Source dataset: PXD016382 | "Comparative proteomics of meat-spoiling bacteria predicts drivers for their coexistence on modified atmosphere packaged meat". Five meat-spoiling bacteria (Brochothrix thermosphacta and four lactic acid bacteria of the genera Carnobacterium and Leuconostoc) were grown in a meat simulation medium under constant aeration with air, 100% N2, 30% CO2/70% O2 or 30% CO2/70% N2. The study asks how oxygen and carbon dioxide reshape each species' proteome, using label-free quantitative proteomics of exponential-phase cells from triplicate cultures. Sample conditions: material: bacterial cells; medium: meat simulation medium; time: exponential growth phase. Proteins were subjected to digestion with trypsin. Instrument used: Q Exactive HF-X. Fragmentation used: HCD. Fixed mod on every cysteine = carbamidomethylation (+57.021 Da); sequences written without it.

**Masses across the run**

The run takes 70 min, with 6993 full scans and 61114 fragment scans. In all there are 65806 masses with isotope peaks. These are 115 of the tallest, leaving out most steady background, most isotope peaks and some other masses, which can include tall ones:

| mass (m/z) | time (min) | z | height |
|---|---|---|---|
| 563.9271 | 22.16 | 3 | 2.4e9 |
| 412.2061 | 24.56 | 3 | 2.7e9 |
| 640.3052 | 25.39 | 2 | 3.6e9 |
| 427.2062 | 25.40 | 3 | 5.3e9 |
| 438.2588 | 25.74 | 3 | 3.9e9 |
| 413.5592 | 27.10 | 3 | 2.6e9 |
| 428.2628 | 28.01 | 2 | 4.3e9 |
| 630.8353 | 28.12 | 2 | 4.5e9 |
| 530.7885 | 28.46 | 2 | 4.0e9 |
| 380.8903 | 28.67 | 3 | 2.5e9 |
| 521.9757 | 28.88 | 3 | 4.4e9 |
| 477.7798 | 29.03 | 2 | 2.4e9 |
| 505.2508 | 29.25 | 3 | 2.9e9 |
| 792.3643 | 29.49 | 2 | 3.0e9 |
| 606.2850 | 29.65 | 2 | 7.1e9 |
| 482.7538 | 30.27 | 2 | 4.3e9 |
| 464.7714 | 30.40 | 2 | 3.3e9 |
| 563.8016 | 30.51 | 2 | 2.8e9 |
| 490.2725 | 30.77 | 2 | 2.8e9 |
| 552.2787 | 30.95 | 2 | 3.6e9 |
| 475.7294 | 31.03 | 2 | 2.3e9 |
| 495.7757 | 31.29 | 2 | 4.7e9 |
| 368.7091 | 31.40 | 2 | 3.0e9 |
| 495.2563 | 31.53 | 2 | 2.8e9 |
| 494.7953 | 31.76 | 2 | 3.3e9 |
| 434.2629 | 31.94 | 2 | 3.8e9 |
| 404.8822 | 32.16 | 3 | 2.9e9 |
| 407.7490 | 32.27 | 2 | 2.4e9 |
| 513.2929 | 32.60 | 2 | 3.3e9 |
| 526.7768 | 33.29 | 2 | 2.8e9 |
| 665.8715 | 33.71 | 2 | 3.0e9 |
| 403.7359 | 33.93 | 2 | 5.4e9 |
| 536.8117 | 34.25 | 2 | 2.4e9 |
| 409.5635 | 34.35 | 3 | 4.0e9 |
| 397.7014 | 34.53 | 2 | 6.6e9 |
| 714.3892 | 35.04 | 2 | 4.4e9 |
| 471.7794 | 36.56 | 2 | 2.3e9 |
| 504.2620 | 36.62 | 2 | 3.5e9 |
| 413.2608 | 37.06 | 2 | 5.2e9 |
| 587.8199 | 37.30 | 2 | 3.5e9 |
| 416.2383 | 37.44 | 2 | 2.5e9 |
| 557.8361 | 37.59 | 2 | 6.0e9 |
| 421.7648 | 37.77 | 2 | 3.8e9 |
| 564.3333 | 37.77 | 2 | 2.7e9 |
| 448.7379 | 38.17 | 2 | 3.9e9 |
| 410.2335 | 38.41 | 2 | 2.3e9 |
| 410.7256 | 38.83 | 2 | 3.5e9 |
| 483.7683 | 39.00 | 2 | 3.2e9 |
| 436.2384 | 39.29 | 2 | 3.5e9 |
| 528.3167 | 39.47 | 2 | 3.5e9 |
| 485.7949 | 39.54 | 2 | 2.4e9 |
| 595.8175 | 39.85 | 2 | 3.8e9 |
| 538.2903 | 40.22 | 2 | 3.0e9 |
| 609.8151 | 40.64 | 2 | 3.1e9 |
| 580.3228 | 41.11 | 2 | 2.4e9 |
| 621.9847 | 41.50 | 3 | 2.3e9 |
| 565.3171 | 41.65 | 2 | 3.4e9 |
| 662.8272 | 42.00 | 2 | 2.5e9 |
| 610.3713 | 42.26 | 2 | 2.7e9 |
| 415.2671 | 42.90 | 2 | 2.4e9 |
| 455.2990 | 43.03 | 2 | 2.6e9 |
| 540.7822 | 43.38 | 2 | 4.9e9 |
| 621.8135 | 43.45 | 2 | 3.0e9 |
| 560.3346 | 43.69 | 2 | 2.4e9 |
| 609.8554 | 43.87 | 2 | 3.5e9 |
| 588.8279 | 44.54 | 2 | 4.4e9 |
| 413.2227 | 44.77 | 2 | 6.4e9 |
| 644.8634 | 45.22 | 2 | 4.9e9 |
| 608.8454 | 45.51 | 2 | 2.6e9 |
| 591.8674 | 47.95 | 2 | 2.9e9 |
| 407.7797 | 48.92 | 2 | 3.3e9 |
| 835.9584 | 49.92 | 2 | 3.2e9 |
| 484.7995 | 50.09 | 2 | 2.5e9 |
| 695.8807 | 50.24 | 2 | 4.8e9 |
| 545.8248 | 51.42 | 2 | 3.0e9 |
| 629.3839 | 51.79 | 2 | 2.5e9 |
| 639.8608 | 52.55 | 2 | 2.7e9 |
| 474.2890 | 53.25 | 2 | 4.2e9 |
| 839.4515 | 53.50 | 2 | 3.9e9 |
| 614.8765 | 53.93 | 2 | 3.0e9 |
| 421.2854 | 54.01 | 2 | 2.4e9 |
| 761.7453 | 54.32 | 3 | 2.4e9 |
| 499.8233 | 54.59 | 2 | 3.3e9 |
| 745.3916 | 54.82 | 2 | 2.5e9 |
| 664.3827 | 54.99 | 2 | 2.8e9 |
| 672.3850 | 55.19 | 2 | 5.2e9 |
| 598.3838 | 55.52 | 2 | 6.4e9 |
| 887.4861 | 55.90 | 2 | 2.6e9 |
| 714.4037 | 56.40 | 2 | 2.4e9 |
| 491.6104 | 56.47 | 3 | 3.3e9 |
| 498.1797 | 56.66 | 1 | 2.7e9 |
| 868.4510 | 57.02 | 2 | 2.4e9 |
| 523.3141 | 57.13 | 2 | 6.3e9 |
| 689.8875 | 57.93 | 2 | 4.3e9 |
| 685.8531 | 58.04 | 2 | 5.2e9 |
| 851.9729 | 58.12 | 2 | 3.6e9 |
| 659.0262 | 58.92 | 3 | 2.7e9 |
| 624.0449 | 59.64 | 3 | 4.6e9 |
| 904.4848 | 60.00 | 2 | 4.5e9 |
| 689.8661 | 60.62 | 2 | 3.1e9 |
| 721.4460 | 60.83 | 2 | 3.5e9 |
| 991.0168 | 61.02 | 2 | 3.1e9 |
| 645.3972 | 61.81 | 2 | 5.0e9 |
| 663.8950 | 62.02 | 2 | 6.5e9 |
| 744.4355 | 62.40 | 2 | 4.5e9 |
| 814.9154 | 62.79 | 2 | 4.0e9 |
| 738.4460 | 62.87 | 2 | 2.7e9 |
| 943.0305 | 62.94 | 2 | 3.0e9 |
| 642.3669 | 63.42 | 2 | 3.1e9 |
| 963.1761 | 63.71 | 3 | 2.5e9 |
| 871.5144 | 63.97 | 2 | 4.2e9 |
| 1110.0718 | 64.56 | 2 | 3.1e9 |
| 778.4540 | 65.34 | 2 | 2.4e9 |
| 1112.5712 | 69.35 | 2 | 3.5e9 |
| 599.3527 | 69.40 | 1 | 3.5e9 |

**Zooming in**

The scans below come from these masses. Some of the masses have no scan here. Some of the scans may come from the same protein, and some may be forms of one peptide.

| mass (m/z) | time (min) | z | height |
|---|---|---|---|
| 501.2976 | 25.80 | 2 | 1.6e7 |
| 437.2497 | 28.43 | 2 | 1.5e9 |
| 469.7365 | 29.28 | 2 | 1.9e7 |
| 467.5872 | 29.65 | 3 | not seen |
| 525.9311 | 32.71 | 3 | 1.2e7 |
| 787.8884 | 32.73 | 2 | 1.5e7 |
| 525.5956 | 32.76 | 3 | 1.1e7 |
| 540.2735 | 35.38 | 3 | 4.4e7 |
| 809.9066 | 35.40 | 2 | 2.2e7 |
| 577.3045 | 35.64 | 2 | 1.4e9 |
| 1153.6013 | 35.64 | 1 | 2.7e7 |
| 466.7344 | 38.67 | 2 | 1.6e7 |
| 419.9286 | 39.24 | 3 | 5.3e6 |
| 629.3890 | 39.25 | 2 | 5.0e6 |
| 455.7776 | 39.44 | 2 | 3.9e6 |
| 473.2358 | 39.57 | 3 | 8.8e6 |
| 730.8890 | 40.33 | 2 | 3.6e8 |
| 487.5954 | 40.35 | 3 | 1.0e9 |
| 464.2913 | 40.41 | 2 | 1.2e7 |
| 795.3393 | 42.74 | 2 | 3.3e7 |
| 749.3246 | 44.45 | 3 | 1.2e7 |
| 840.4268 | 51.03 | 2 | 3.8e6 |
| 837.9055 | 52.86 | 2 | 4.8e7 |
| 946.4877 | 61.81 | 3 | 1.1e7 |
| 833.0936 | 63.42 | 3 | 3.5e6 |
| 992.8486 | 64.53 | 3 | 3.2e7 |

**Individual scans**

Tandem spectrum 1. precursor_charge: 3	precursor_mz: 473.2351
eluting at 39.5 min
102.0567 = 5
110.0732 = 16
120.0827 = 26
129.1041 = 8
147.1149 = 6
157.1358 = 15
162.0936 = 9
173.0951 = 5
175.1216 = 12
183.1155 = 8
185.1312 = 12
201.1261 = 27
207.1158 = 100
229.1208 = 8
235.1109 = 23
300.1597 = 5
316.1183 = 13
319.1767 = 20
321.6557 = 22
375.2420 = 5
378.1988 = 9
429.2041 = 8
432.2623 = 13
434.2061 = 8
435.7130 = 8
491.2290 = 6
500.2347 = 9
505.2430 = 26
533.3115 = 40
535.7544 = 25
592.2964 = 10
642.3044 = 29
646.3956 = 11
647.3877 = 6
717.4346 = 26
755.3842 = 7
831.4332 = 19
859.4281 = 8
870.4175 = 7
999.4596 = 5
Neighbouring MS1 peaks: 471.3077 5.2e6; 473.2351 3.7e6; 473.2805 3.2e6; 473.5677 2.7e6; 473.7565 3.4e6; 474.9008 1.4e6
Marked peaks: {"y1 +R": 175.1216, "y3 +GS": 319.1767, "y4 +D": 434.2061, "y5 +A": 505.2430, "y6 +H": 642.3044, "y6²⁺": 321.6557, "y7 +I": 755.3842, "y7²⁺": 378.1988, "y8 +D": 870.4175, "y8²⁺": 435.7130, "y9 +E": 999.4596, "y9²⁺": 500.2347, "y10²⁺ +A": 535.7544, "y11²⁺ +L": 592.2964, "b2 +SF": 235.1109, "y9-H2O²⁺": 491.2290, "a2": 207.1158, "internal LA-CO": 157.1358, "internal LA": 185.1312, "internal DI-CO": 201.1261, "internal DI": 229.1208, "internal AED": 316.1183, "internal LAED": 429.2041, "immonium E": 102.0567, "immonium H": 110.0732, "immonium F": 120.0827}
Possible peptides:
1. SFLAEDIHADGSR | 0.99

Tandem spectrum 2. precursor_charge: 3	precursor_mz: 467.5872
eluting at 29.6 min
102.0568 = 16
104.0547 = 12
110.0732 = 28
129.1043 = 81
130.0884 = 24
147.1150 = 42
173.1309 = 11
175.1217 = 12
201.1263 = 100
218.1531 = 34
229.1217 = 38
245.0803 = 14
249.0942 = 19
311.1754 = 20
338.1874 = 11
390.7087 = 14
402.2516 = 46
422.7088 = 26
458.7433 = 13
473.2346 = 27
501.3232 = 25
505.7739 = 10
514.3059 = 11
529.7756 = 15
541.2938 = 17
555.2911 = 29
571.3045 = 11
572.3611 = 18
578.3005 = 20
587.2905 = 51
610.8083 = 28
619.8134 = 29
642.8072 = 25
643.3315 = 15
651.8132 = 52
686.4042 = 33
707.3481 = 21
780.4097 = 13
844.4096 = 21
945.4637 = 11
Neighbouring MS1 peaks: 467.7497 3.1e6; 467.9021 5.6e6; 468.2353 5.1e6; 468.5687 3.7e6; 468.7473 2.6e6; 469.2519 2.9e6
Marked peaks: none
Possible peptides: none found

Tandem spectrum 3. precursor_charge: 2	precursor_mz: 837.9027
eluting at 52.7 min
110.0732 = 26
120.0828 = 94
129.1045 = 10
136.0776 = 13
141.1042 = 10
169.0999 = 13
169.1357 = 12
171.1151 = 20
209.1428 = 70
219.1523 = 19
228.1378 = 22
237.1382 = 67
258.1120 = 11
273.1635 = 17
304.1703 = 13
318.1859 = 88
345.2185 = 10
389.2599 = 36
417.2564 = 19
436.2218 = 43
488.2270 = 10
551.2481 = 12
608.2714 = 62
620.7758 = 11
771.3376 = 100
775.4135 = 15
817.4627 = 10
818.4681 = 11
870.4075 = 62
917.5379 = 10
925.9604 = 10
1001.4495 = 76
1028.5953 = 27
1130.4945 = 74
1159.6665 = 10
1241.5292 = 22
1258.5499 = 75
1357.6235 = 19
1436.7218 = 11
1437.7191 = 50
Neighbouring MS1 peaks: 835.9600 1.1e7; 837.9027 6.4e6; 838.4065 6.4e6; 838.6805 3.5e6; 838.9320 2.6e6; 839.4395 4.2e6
Marked peaks: {"y4": 436.2218, "y5 +D": 551.2481, "y6 +G": 608.2714, "y7 +Y": 771.3376, "y8 +V": 870.4075, "y9 +M": 1001.4495, "y10 +E": 1130.4945, "y11 +Q": 1258.5499, "y12 +V": 1357.6235, "b2 +IG": 171.1151, "b3 +F": 318.1859, "b4 +V": 417.2564, "y11-NH3": 1241.5292, "y11-H2O²⁺": 620.7758, "a4": 389.2599, "internal VQ": 228.1378, "internal QE": 258.1120, "internal GFV": 304.1703, "internal VQEM": 488.2270, "immonium F": 120.0828, "immonium Y": 136.0776}
Possible peptides:
1. IGFVQEMVYGDSSSR | 0.99

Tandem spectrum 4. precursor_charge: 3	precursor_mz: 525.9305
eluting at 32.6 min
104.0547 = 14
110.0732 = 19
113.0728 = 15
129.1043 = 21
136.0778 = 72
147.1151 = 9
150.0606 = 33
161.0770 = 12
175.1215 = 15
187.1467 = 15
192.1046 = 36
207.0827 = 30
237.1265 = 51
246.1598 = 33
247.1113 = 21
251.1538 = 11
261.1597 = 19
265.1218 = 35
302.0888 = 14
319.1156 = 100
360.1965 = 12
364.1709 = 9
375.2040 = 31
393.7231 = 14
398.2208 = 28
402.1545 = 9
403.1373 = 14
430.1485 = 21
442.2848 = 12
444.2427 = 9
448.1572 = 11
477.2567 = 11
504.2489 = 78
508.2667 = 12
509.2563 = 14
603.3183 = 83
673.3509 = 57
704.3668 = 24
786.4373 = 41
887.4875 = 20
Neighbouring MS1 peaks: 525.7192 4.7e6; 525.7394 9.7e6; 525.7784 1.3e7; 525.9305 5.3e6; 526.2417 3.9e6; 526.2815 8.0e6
Marked peaks: {"y1 +K": 147.1151, "y3 +CG": 364.1709, "y4 +L": 477.2567, "y9²⁺": 504.2489, "b2 +HL": 251.1538, "y1-H2O": 129.1043, "immonium H": 110.0732}
Possible peptides:
1. HLSETENTSVLCGK picked at isotope +1 | 0.65

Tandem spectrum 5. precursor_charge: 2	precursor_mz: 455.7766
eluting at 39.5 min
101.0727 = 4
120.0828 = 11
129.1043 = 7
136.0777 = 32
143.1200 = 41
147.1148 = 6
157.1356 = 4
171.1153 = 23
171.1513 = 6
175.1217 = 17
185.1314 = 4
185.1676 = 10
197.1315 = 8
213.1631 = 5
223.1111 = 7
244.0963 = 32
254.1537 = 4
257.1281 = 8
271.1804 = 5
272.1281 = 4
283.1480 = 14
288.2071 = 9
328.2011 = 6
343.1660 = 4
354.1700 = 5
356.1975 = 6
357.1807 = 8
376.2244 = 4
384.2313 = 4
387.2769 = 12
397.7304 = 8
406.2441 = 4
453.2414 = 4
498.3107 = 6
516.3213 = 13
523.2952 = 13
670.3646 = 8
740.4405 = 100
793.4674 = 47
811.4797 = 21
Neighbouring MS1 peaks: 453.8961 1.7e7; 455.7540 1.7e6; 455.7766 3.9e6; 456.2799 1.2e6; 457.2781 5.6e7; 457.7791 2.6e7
Marked peaks: {"y1 +R": 175.1217, "y2 +I": 288.2071, "y3 +V": 387.2769, "y4 +E": 516.3213, "y6 +Q[Ammonia-loss]I": 740.4405, "y7 +A": 811.4797, "y7²⁺": 406.2441, "b2 +VA": 171.1153, "y2-NH3": 271.1804, "y4-H2O": 498.3107, "y7-H2O": 793.4674, "y7-NH3²⁺": 397.7304, "a2": 143.1200, "a3": 254.1537, "internal VI-CO": 185.1676, "internal VI": 213.1631, "internal Q[Ammonia-loss]IE": 354.1700, "internal Q[Ammonia-loss]IEV": 453.2414}
Possible peptides:
1. VAQ[Ammonia-loss]IEVIR | 0.70

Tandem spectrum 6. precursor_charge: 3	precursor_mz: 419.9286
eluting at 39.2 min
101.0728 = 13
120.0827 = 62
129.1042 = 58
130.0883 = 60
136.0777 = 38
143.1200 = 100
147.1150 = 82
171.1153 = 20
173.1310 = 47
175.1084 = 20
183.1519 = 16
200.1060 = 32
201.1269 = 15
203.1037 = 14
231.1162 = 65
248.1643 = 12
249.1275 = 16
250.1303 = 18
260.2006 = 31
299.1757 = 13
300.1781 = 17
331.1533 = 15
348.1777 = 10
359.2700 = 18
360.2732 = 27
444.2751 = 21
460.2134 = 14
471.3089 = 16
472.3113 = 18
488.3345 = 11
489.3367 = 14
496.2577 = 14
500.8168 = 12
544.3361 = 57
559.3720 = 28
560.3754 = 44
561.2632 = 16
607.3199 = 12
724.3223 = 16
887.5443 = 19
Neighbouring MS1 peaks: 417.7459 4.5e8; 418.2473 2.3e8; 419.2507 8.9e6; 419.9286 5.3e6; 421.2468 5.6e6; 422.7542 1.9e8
Marked peaks: {"y1 +K": 147.1150, "y2 +T": 248.1643, "y3²⁺ +T": 175.1084, "y8": 887.5443, "y8²⁺": 444.2751, "y9²⁺ +L": 500.8168, "y10²⁺ +S": 544.3361, "b2 +GL": 171.1153, "y1-H2O": 129.1042, "y1-NH3": 130.0883, "a2": 143.1200}
Possible peptides:
1. GLSLTARPLTTK | 0.99

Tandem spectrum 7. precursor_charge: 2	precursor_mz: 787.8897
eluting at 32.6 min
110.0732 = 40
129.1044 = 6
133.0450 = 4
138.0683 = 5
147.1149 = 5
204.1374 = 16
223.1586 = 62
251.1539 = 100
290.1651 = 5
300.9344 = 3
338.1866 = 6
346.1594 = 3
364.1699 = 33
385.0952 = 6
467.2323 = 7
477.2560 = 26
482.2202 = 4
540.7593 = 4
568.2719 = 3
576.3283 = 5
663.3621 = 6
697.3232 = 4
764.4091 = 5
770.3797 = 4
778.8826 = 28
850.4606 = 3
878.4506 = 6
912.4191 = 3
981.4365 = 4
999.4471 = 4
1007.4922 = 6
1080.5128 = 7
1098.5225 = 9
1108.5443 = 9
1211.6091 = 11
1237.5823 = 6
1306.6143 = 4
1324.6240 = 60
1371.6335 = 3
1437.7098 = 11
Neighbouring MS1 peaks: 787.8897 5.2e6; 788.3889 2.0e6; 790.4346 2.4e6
Marked peaks: {"y1 +K": 147.1149, "y2 +G": 204.1374, "y3 +C": 364.1699, "y4 +L": 477.2560, "y5 +V": 576.3283, "y6 +S": 663.3621, "y7 +T": 764.4091, "y8 +N": 878.4506, "y9 +E": 1007.4922, "y10 +T": 1108.5443, "y11 +E": 1237.5823, "y12 +S": 1324.6240, "y13 +L": 1437.7098, "b2 +HL": 251.1539, "b3 +S": 338.1866, "b4 +E": 467.2323, "b6 +TE": 697.3232, "b8 +NT": 912.4191, "b9 +S": 999.4471, "b10 +V": 1098.5225, "b11 +L": 1211.6091, "b12 +C": 1371.6335, "y1-H2O": 129.1044, "y3-H2O": 346.1594, "y12-H2O": 1306.6143, "b9-H2O": 981.4365, "b10-H2O": 1080.5128, "b10-H2O²⁺": 540.7593, "a2": 223.1586, "precursor-H2O²⁺": 778.8826, "immonium H": 110.0732, "immonium C(cam)": 133.0450}
Possible peptides:
1. HLSETENTSVLCGK | 0.99

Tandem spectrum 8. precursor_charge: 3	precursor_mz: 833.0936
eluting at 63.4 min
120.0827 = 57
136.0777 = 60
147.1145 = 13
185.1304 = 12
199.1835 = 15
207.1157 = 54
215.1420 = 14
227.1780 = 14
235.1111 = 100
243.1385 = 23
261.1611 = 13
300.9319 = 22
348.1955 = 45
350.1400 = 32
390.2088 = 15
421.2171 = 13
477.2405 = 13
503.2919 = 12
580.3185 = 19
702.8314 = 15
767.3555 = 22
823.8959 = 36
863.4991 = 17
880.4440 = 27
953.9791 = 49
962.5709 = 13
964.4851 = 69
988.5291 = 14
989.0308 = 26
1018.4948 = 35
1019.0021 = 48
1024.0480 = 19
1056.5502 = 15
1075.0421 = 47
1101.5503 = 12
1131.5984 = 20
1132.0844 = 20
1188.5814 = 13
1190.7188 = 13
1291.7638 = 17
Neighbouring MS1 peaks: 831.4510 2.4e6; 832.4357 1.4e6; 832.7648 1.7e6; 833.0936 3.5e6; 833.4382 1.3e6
Marked peaks: {"y4": 580.3185, "y8": 964.4851, "y9 +H": 1101.5503, "y10 +S": 1188.5814, "y12²⁺ +SE": 702.8314, "y13²⁺ +E": 767.3555, "y14²⁺ +I": 823.8959, "y15²⁺ +L": 880.4440, "y16²⁺ +F": 953.9791, "y17²⁺ +E": 1018.4948, "y18²⁺ +L": 1075.0421, "y19²⁺ +I": 1131.5984, "b2 +YA": 235.1111, "b3 +I": 348.1955, "a2": 207.1157, "internal AI": 185.1304, "internal IL-CO": 199.1835, "internal LE-CO": 215.1420, "internal IL": 227.1780, "internal LE": 243.1385, "internal FL": 261.1611, "internal LEF": 390.2088, "internal ILEF": 503.2919, "immonium F": 120.0827, "immonium Y": 136.0777, "y17²⁺ isotope": 1019.0021}
Possible peptides:
1. YAILEFLIESESHPTADEIYR picked at isotope +1 | 0.99

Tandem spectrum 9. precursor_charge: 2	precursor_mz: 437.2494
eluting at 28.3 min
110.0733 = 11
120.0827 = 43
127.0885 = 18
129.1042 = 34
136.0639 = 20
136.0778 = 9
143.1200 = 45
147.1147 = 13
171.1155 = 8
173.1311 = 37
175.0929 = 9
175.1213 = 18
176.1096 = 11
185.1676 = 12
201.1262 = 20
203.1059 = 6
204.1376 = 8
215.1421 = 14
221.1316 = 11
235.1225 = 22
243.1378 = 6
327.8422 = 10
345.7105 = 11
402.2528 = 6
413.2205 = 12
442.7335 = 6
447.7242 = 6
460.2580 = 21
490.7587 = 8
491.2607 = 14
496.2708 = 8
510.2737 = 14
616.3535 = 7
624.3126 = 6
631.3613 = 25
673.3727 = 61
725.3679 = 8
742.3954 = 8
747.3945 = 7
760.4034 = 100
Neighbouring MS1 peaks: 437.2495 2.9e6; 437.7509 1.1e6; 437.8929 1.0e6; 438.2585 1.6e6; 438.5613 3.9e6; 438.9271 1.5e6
Marked peaks: {"y1 +R": 175.1213, "y4 +GVE": 460.2580, "y6 +GV": 616.3535, "y7 +G": 673.3727, "y8 +S": 760.4034, "b2 +IS": 201.1262, "y8-H2O": 742.3954, "a2": 173.1311}
Possible peptides:
1. ISGGVGVER | 0.65
2. LSGGVGVER | 0.35
These differ only by I and L, which have the same mass.

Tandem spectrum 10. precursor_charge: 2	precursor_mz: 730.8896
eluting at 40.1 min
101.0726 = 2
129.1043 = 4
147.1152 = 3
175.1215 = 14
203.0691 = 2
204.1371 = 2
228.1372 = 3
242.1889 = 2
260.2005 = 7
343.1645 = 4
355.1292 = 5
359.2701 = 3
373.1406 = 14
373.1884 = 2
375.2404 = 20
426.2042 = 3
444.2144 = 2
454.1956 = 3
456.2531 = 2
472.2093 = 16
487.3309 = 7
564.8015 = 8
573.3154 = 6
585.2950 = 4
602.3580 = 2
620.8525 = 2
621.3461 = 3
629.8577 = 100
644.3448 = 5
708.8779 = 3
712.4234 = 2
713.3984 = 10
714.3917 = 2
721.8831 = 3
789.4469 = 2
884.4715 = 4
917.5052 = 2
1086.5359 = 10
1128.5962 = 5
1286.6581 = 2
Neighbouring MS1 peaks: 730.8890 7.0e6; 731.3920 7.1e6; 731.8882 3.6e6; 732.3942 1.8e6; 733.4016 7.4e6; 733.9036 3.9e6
Marked peaks: {"y1 +R": 175.1215, "y3 +TV": 375.2404, "y6 +PGD": 644.3448, "y10²⁺": 573.3154, "y11²⁺ +I": 629.8577, "b2 +SD": 203.0691, "b10": 1086.5359, "b12 +TV": 1286.6581, "y10-NH3": 1128.5962, "y10-NH3²⁺": 564.8015, "y11-H2O²⁺": 620.8525, "y11-NH3²⁺": 621.3461, "b11-H2O²⁺": 585.2950, "precursor-H2O²⁺": 721.8831}
Possible peptides:
1. SDIPTFRPGDTVR | 0.90

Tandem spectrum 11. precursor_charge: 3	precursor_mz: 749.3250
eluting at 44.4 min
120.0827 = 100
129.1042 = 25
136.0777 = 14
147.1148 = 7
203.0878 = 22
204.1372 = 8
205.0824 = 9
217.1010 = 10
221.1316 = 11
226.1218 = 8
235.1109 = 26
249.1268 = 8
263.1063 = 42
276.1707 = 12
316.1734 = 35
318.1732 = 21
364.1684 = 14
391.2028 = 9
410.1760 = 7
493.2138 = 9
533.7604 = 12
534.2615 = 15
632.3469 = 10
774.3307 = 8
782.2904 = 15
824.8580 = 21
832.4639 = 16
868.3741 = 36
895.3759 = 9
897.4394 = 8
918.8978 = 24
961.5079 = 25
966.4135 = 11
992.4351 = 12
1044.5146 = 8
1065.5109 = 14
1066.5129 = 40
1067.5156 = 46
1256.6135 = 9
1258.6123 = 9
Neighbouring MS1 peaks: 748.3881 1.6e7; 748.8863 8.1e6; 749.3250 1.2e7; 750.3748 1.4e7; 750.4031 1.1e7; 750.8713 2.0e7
Marked peaks: {"y1 +K": 147.1148, "y2 +G": 204.1372, "y3 +C": 364.1684, "y4 +E": 493.2138, "y6 +CE": 782.2904, "y7 +I": 895.3759, "y8 +A": 966.4135, "y12²⁺": 774.3307, "y13²⁺ +T": 824.8580, "y14²⁺ +S": 868.3741, "y15²⁺ +T": 918.8978, "y16²⁺ +F": 992.4351, "b2 +FD": 263.1063, "b3 +F": 410.1760, "y1-H2O": 129.1042, "a2": 235.1109, "internal FT-CO": 221.1316, "internal FT": 249.1268, "immonium F": 120.0827, "immonium Y": 136.0777}
Possible peptides:
1. FDFTSTQH[Oxidation]YHAICEECGK | 0.35
2. FDFTSTQHYH[Oxidation]AICEECGK | 0.35
The fragments leave the site open.

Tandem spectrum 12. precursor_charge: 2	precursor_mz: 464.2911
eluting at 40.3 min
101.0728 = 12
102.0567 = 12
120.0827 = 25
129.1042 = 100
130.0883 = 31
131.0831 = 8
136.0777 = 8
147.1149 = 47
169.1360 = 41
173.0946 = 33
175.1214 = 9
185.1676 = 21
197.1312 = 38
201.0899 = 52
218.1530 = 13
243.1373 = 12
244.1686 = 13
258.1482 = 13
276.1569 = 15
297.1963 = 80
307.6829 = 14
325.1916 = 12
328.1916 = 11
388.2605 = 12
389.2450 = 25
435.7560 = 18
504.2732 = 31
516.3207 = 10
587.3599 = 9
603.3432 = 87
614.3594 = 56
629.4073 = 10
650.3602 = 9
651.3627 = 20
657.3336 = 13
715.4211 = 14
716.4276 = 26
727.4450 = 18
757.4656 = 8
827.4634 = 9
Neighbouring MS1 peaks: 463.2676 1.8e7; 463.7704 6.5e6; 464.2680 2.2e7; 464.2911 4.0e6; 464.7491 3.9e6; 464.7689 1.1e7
Marked peaks: {"y1 +R": 175.1214, "y4 +EVI": 516.3207, "y5 +I": 629.4073, "y6 +Q": 757.4656}
Possible peptides:
1. VAQIEVIR | 0.85

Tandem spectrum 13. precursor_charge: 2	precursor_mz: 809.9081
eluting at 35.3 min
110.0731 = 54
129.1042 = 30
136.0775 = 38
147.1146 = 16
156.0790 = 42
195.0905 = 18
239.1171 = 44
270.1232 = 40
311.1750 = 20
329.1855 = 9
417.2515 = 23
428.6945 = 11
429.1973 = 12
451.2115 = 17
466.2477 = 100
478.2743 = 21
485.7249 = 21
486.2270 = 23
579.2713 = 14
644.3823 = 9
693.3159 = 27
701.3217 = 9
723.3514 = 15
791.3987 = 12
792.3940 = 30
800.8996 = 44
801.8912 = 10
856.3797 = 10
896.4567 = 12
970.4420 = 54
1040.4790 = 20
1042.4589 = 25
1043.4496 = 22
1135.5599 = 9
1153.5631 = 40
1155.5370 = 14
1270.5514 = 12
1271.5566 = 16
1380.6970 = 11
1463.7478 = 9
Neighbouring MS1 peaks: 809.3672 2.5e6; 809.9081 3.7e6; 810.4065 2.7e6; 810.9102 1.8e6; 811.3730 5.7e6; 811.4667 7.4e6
Marked peaks: {"y1 +H": 156.0790, "y2 +N": 270.1232, "y4 +PV": 466.2477, "y8": 896.4567, "y13": 1380.6970, "b2 +HT": 239.1171, "b7": 723.3514, "b10 +STE": 1040.4790, "b11 +I": 1153.5631, "y7-NH3": 792.3940, "b11-H2O": 1135.5599, "precursor-H2O²⁺": 800.8996, "internal PVN": 311.1750, "immonium H": 110.0731}
Possible peptides:
1. HTAAENVSTEIPVNH | 0.90

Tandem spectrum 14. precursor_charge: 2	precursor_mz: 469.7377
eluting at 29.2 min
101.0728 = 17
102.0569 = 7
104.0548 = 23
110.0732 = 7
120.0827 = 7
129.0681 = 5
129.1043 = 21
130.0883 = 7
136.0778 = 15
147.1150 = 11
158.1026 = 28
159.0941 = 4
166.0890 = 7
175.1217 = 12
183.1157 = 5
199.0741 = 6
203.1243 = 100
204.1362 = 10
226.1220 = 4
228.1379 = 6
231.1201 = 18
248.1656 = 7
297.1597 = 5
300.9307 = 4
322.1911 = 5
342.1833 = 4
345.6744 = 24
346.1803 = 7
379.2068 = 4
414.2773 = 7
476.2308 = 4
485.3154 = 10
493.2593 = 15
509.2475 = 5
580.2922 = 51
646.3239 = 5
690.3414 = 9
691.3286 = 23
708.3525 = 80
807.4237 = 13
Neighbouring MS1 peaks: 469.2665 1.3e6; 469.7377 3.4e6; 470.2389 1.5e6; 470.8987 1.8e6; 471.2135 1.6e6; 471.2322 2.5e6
Marked peaks: {"y1 +R": 175.1217, "y2 +F": 322.1911, "y4 +GN": 493.2593, "y5 +S": 580.2922, "y6 +Q": 708.3525, "y7 +V": 807.4237, "b2 +MV": 231.1201, "y4-NH3": 476.2308, "y6-H2O": 690.3414, "y6-NH3": 691.3286, "y6-H2O²⁺": 345.6744, "a2": 203.1243, "internal VQ": 228.1379, "immonium Q": 101.0728, "immonium M": 104.0548, "immonium F": 120.0827}
Possible peptides:
1. MVQSGNFR | 0.99

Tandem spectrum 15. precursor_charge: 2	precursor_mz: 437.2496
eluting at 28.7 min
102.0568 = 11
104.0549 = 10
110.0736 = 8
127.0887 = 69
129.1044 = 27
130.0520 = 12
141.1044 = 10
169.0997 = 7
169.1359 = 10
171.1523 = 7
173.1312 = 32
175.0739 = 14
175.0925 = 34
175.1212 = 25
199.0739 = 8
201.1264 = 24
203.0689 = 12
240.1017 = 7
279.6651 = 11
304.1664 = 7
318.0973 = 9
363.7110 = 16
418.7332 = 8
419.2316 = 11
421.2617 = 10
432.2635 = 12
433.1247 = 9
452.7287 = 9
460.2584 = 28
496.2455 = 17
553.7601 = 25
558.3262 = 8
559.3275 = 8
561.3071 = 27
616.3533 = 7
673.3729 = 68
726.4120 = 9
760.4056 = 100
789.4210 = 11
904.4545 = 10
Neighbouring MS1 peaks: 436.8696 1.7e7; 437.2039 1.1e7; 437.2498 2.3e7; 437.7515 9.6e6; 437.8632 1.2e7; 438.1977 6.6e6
Marked peaks: {"y1 +R": 175.1212, "y2 +E": 304.1664, "y4 +GV": 460.2584, "y5 +V": 559.3275, "y6 +G": 616.3533, "y7 +G": 673.3729, "y8 +S": 760.4056, "b2 +IS": 201.1264, "a2": 173.1312, "immonium E": 102.0568}
Possible peptides:
1. ISGGVGVER | 0.65
2. LSGGVGVER | 0.35
These differ only by I and L, which have the same mass.

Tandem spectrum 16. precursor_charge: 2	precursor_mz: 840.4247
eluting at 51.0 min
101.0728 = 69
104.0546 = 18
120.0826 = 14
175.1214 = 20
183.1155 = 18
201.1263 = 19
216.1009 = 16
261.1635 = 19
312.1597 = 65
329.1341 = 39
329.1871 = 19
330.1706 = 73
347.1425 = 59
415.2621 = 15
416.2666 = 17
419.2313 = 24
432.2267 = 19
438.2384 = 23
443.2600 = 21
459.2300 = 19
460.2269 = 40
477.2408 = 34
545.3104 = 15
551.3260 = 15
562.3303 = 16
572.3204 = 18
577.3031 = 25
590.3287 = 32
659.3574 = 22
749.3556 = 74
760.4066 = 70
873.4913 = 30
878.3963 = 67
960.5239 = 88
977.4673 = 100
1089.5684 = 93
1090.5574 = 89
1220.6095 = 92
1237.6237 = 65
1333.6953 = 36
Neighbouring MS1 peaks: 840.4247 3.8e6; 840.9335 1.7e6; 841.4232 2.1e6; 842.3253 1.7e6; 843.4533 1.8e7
Marked peaks: {"y1 +R": 175.1214, "y3 +QL": 416.2666, "y4 +E": 545.3104, "y5 +N": 659.3574, "y6 +T": 760.4066, "y7 +I": 873.4913, "y8 +S": 960.5239, "y9 +E": 1089.5684, "y10 +M": 1220.6095, "y11 +L": 1333.6953, "b3 +MSQ": 347.1425, "b4 +L": 460.2269, "b3-H2O": 329.1341, "internal ESI-H2O": 312.1597, "internal SQL": 329.1871, "internal ESI": 330.1706, "immonium Q": 101.0728, "immonium M": 104.0546}
Possible peptides:
1. MSQLMESITNEQLR | 0.99

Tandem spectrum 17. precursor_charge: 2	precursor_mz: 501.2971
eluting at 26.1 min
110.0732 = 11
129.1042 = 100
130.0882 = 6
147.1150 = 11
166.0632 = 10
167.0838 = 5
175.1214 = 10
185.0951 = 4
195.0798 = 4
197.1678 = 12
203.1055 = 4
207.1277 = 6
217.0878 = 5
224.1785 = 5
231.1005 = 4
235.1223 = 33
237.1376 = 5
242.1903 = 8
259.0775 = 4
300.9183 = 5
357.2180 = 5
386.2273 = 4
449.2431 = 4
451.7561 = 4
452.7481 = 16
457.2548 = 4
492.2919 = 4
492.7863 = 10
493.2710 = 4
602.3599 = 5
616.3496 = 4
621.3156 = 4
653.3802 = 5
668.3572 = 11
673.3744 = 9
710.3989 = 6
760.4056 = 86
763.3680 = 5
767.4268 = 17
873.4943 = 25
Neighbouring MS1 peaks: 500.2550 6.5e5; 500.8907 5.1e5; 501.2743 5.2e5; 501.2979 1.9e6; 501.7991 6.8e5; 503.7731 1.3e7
Marked peaks: {"y1 +R": 175.1214, "y6": 616.3496, "y7 +G": 673.3744, "y8 +S": 760.4056, "y9 +I": 873.4943, "b2 +KI": 242.1903, "b2-H2O": 224.1785, "precursor-H2O²⁺": 492.2919, "precursor-NH3²⁺": 492.7863}
Possible peptides:
1. KISGGVGVER | 0.60
2. KLSGGVGVER | 0.35
These differ only by I and L, which have the same mass.

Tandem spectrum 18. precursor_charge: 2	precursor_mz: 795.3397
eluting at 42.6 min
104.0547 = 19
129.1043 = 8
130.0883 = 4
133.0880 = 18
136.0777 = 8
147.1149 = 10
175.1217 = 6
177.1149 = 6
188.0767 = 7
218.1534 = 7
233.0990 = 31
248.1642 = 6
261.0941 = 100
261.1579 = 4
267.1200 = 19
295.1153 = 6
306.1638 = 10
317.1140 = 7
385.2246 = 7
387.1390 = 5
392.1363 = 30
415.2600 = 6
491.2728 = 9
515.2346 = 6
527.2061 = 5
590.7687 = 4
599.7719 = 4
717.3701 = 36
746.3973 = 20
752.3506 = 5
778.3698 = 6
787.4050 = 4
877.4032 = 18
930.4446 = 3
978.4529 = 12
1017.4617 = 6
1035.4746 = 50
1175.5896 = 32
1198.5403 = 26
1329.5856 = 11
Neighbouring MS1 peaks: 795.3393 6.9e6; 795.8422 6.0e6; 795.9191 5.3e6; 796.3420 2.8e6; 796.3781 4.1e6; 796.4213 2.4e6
Marked peaks: {"y1 +K": 147.1149, "y2 +A": 218.1534, "y4 +CL": 491.2728, "y6 +PE": 717.3701, "y7 +C": 877.4032, "y8 +T": 978.4529, "y9 +G": 1035.4746, "y10 +Y": 1198.5403, "y10²⁺": 599.7719, "y11 +M": 1329.5856, "b2 +ME": 261.0941, "b3 +M": 392.1363, "y1-H2O": 129.1043, "y1-NH3": 130.0883, "y9-H2O": 1017.4617, "y10-H2O²⁺": 590.7687, "a2": 233.0990, "internal MY-CO": 267.1200, "internal MY": 295.1153, "internal CPE": 387.1390, "immonium M": 104.0547, "immonium Y": 136.0777}
Possible peptides:
1. MEMYGTCPECLAK | 0.50
2. MEMYGTCPECIAK | 0.50
These differ only by I and L, which have the same mass.

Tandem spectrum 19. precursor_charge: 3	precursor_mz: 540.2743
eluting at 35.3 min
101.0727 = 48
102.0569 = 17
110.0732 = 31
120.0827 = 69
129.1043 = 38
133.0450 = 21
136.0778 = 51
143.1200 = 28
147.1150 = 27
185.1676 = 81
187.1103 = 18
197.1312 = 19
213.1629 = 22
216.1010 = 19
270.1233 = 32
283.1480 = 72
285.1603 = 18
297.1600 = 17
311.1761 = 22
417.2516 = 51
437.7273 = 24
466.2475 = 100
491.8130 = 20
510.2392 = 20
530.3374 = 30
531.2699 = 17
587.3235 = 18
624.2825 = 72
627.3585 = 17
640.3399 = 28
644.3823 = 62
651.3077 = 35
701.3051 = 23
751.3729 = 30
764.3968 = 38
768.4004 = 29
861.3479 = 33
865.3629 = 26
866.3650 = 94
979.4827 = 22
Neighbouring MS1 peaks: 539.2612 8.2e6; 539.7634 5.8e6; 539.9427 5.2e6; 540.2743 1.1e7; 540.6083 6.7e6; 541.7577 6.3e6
Marked peaks: {"y1 +K": 147.1150, "y4 +GNV": 417.2516, "y5 +I": 530.3374, "y6 +N": 644.3823, "b7": 861.3479, "y1-H2O": 129.1043, "y6-NH3": 627.3585, "b3-H2O": 311.1761, "immonium Q": 101.0727, "immonium E": 102.0569, "immonium C(cam)": 133.0450}
Possible peptides:
1. KAEQEDCINIGNVK picked at isotope +1 | 0.90

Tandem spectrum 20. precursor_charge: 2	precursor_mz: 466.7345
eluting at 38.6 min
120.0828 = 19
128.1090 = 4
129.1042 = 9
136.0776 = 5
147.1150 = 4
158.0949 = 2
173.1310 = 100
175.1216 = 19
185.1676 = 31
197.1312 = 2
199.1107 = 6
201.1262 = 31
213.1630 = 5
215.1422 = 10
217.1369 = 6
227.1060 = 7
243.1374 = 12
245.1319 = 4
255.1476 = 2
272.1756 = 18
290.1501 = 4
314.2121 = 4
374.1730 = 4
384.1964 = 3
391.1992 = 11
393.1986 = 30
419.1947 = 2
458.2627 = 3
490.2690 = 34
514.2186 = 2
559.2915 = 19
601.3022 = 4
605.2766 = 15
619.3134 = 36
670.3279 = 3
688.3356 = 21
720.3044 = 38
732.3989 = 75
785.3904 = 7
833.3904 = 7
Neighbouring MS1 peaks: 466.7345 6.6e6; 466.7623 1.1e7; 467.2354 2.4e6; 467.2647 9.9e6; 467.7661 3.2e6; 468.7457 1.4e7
Marked peaks: {"y1 +R": 175.1216, "y2 +D": 290.1501, "y3 +E": 419.1947, "y4 +W": 605.2766, "y5 +D": 720.3044, "y6 +I": 833.3904, "b2 +VI": 213.1630, "y1-NH3": 158.0949, "a2": 185.1676}
Possible peptides:
1. VIDWEDR | 0.99
Likely co-fragmented peptide: SILEVSER (2+, m/z 466.76): b2 201.1262, b3 314.2121, y3 391.1992, y4 490.2690, y5 619.3134, y6 732.3989

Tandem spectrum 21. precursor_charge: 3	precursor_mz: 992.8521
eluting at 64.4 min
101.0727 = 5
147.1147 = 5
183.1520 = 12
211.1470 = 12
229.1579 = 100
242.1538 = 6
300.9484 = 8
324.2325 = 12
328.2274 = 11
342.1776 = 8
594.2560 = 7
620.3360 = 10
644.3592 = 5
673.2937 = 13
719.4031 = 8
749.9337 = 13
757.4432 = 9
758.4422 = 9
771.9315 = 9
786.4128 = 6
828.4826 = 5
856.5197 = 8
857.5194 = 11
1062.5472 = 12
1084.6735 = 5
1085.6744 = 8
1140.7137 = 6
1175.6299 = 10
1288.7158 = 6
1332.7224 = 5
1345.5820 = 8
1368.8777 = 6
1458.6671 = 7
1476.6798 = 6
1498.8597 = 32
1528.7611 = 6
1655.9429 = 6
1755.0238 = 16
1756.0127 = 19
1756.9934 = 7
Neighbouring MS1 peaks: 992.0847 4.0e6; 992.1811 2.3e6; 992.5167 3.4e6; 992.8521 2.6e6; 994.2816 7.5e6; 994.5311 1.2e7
Marked peaks: {"y1 +K": 147.1147, "y6": 620.3360, "y7 +V": 719.4031, "y10 +DEV": 1062.5472, "y11 +L": 1175.6299, "y12 +L": 1288.7158, "y14 +PI": 1498.8597, "y14²⁺": 749.9337, "b14": 1476.6798, "b5-H2O": 594.2560, "b13-H2O": 1345.5820, "b13-H2O²⁺": 673.2937, "b14-H2O": 1458.6671, "internal IPI": 324.2325, "immonium Q": 101.0727}
Possible peptides:
1. TNMQHYGNTSAASIPILLDEVVSSGELK picked at isotope +2 | 0.90

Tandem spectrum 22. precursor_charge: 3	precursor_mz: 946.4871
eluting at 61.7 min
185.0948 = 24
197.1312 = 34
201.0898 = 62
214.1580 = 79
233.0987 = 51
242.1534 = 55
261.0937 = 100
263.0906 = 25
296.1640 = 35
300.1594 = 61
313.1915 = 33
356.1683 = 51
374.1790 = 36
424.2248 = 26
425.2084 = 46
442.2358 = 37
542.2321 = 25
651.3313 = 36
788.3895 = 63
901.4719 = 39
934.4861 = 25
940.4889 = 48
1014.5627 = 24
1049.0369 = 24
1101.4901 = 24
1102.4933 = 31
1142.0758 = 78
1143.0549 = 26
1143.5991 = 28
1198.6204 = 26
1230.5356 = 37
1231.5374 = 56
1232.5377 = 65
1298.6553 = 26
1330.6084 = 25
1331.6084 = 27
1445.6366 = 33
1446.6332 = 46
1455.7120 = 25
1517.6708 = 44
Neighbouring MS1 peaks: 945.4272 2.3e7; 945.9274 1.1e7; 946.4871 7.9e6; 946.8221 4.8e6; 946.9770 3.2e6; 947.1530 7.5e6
Marked peaks: {"y5": 651.3313, "y6 +H": 788.3895, "y7 +L": 901.4719, "y8 +L": 1014.5627, "y11 +DYY": 1455.7120, "y15²⁺": 934.4861, "y17²⁺ +TQ": 1049.0369, "y19²⁺ +GE": 1142.0758, "y20²⁺ +I": 1198.6204, "y22²⁺ +AE": 1298.6553, "b2 +QL": 242.1534, "b3 +A": 313.1915, "b4 +E": 442.2358, "b3-NH3": 296.1640, "b4-H2O": 424.2248, "b4-NH3": 425.2084, "a2": 214.1580, "precursor-H2O³⁺": 940.4889, "internal AE": 201.0898, "internal EIG": 300.1594}
Possible peptides:
1. QLAEIGETQLAEVDYYLLHQANYR | 0.90

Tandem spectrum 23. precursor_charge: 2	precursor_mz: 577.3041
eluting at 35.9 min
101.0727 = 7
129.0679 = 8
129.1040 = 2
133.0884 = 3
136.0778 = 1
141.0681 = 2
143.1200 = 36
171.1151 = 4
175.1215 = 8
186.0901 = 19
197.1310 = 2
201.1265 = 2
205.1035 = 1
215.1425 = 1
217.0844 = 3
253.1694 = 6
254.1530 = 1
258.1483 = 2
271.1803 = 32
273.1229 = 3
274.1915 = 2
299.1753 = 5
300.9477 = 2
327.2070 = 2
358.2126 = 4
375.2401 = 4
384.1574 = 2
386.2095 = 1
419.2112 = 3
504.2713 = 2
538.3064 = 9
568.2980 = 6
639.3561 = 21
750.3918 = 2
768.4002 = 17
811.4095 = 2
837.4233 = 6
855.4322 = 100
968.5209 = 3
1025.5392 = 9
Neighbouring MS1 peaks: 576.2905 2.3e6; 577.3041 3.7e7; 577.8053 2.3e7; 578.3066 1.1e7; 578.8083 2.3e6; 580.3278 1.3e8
Marked peaks: {"y1 +R": 175.1215, "y2 +V": 274.1915, "y3 +T": 375.2401, "y4 +Y": 538.3064, "y5 +T": 639.3561, "y6 +E": 768.4002, "y7 +S": 855.4322, "y8 +I": 968.5209, "y9 +G": 1025.5392, "b2 +GA": 129.0679, "b3 +G": 186.0901, "b4 +I": 299.1753, "b5 +S": 386.2095, "y3-NH3": 358.2126, "y6-H2O": 750.3918, "y7-H2O": 837.4233, "y7-H2O²⁺": 419.2112, "y9-H2O²⁺": 504.2713, "a2": 101.0727, "a4": 271.1803, "precursor-H2O²⁺": 568.2980, "internal GI-CO": 143.1200, "internal GI": 171.1151, "internal IS": 201.1265, "internal SE": 217.0844, "internal GIS": 258.1483, "immonium Y": 136.0778}
Possible peptides:
1. GAGISETYTVR | 0.99

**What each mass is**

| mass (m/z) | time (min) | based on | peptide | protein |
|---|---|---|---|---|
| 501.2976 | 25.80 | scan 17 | KISGGVGVER (I or L uncertain) | rplS |
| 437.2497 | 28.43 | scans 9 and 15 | ISGGVGVER (I or L uncertain) | rplS |
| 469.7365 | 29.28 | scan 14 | MVQSGNFR | fabH |
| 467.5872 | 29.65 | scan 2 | unlabelled | - |
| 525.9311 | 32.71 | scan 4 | HLSETENTSVLCGK picked at isotope +1 (uncertain) | fabH, if the peptide is right |
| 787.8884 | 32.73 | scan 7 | HLSETENTSVLCGK | fabH |
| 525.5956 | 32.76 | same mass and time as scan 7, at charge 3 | HLSETENTSVLCGK | fabH |
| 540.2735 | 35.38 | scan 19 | KAEQEDCINIGNVK picked at isotope +1 | GntR family transcriptional regulator (A0A2R7ZR47) |
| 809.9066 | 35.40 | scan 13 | HTAAENVSTEIPVNH | Transcriptional repressor (A0A2R7ZYY6) |
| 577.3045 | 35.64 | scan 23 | GAGISETYTVR | rplS |
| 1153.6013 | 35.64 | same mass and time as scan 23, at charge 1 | GAGISETYTVR | rplS |
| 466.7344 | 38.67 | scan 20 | VIDWEDR | fabH |
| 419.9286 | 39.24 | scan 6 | GLSLTARPLTTK | fabH |
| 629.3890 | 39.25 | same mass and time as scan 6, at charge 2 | GLSLTARPLTTK | fabH |
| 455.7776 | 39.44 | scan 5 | VAQ[Ammonia-loss]IEVIR (uncertain) | rplS, if the peptide is right |
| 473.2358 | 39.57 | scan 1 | SFLAEDIHADGSR | fabH |
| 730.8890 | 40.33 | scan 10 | SDIPTFRPGDTVR | rplS |
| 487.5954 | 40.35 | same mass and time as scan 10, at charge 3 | SDIPTFRPGDTVR | rplS |
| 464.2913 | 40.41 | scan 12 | VAQIEVIR | rplS |
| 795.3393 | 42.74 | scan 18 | MEMYGTCPECLAK (I or L uncertain) | Transcriptional repressor (A0A2R7ZYY6) |
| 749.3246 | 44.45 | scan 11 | FDFTSTQH[Oxidation]YHAICEECGK (only a guess) | Transcriptional repressor (A0A2R7ZYY6), if the peptide is right |
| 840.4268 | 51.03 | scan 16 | MSQLMESITNEQLR | rplS |
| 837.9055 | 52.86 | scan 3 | IGFVQEMVYGDSSSR | Transcriptional repressor (A0A2R7ZYY6) |
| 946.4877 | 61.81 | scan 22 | QLAEIGETQLAEVDYYLLHQANYR | fabH |
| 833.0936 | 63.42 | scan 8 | YAILEFLIESESHPTADEIYR picked at isotope +1 | Transcriptional repressor (A0A2R7ZYY6) |
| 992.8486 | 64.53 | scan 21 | TNMQHYGNTSAASIPILLDEVVSSGELK picked at isotope +2 | fabH |

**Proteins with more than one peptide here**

- Scans 1, 6, 7, 14, 20, 21 and 22: 7 peptides of Beta-ketoacyl-[acyl-carrier-protein] synthase III (fabH, A0A2R7ZZJ5). These scans cover residues 43-56, 124-131, 144-150, 173-197, 234-257 and 275-302 of its 327 residues. Scan 4 may belong here too.
- Scans 3, 8, 13 and 18: 4 peptides of Transcriptional repressor (CKN69_02030, A0A2R7ZYY6). These scans cover residues 25-45, 69-83 and 130-157 of its 157 residues. Scan 11 may belong here too.
- Scans 9, 10, 12, 15, 16, 17 and 23: 6 peptides of Large ribosomal subunit protein bL19 (rplS, A0A2R8A0K7). These scans cover residues 1-27, 52-72 and 81-88 of its 115 residues. Scan 5 may belong here too.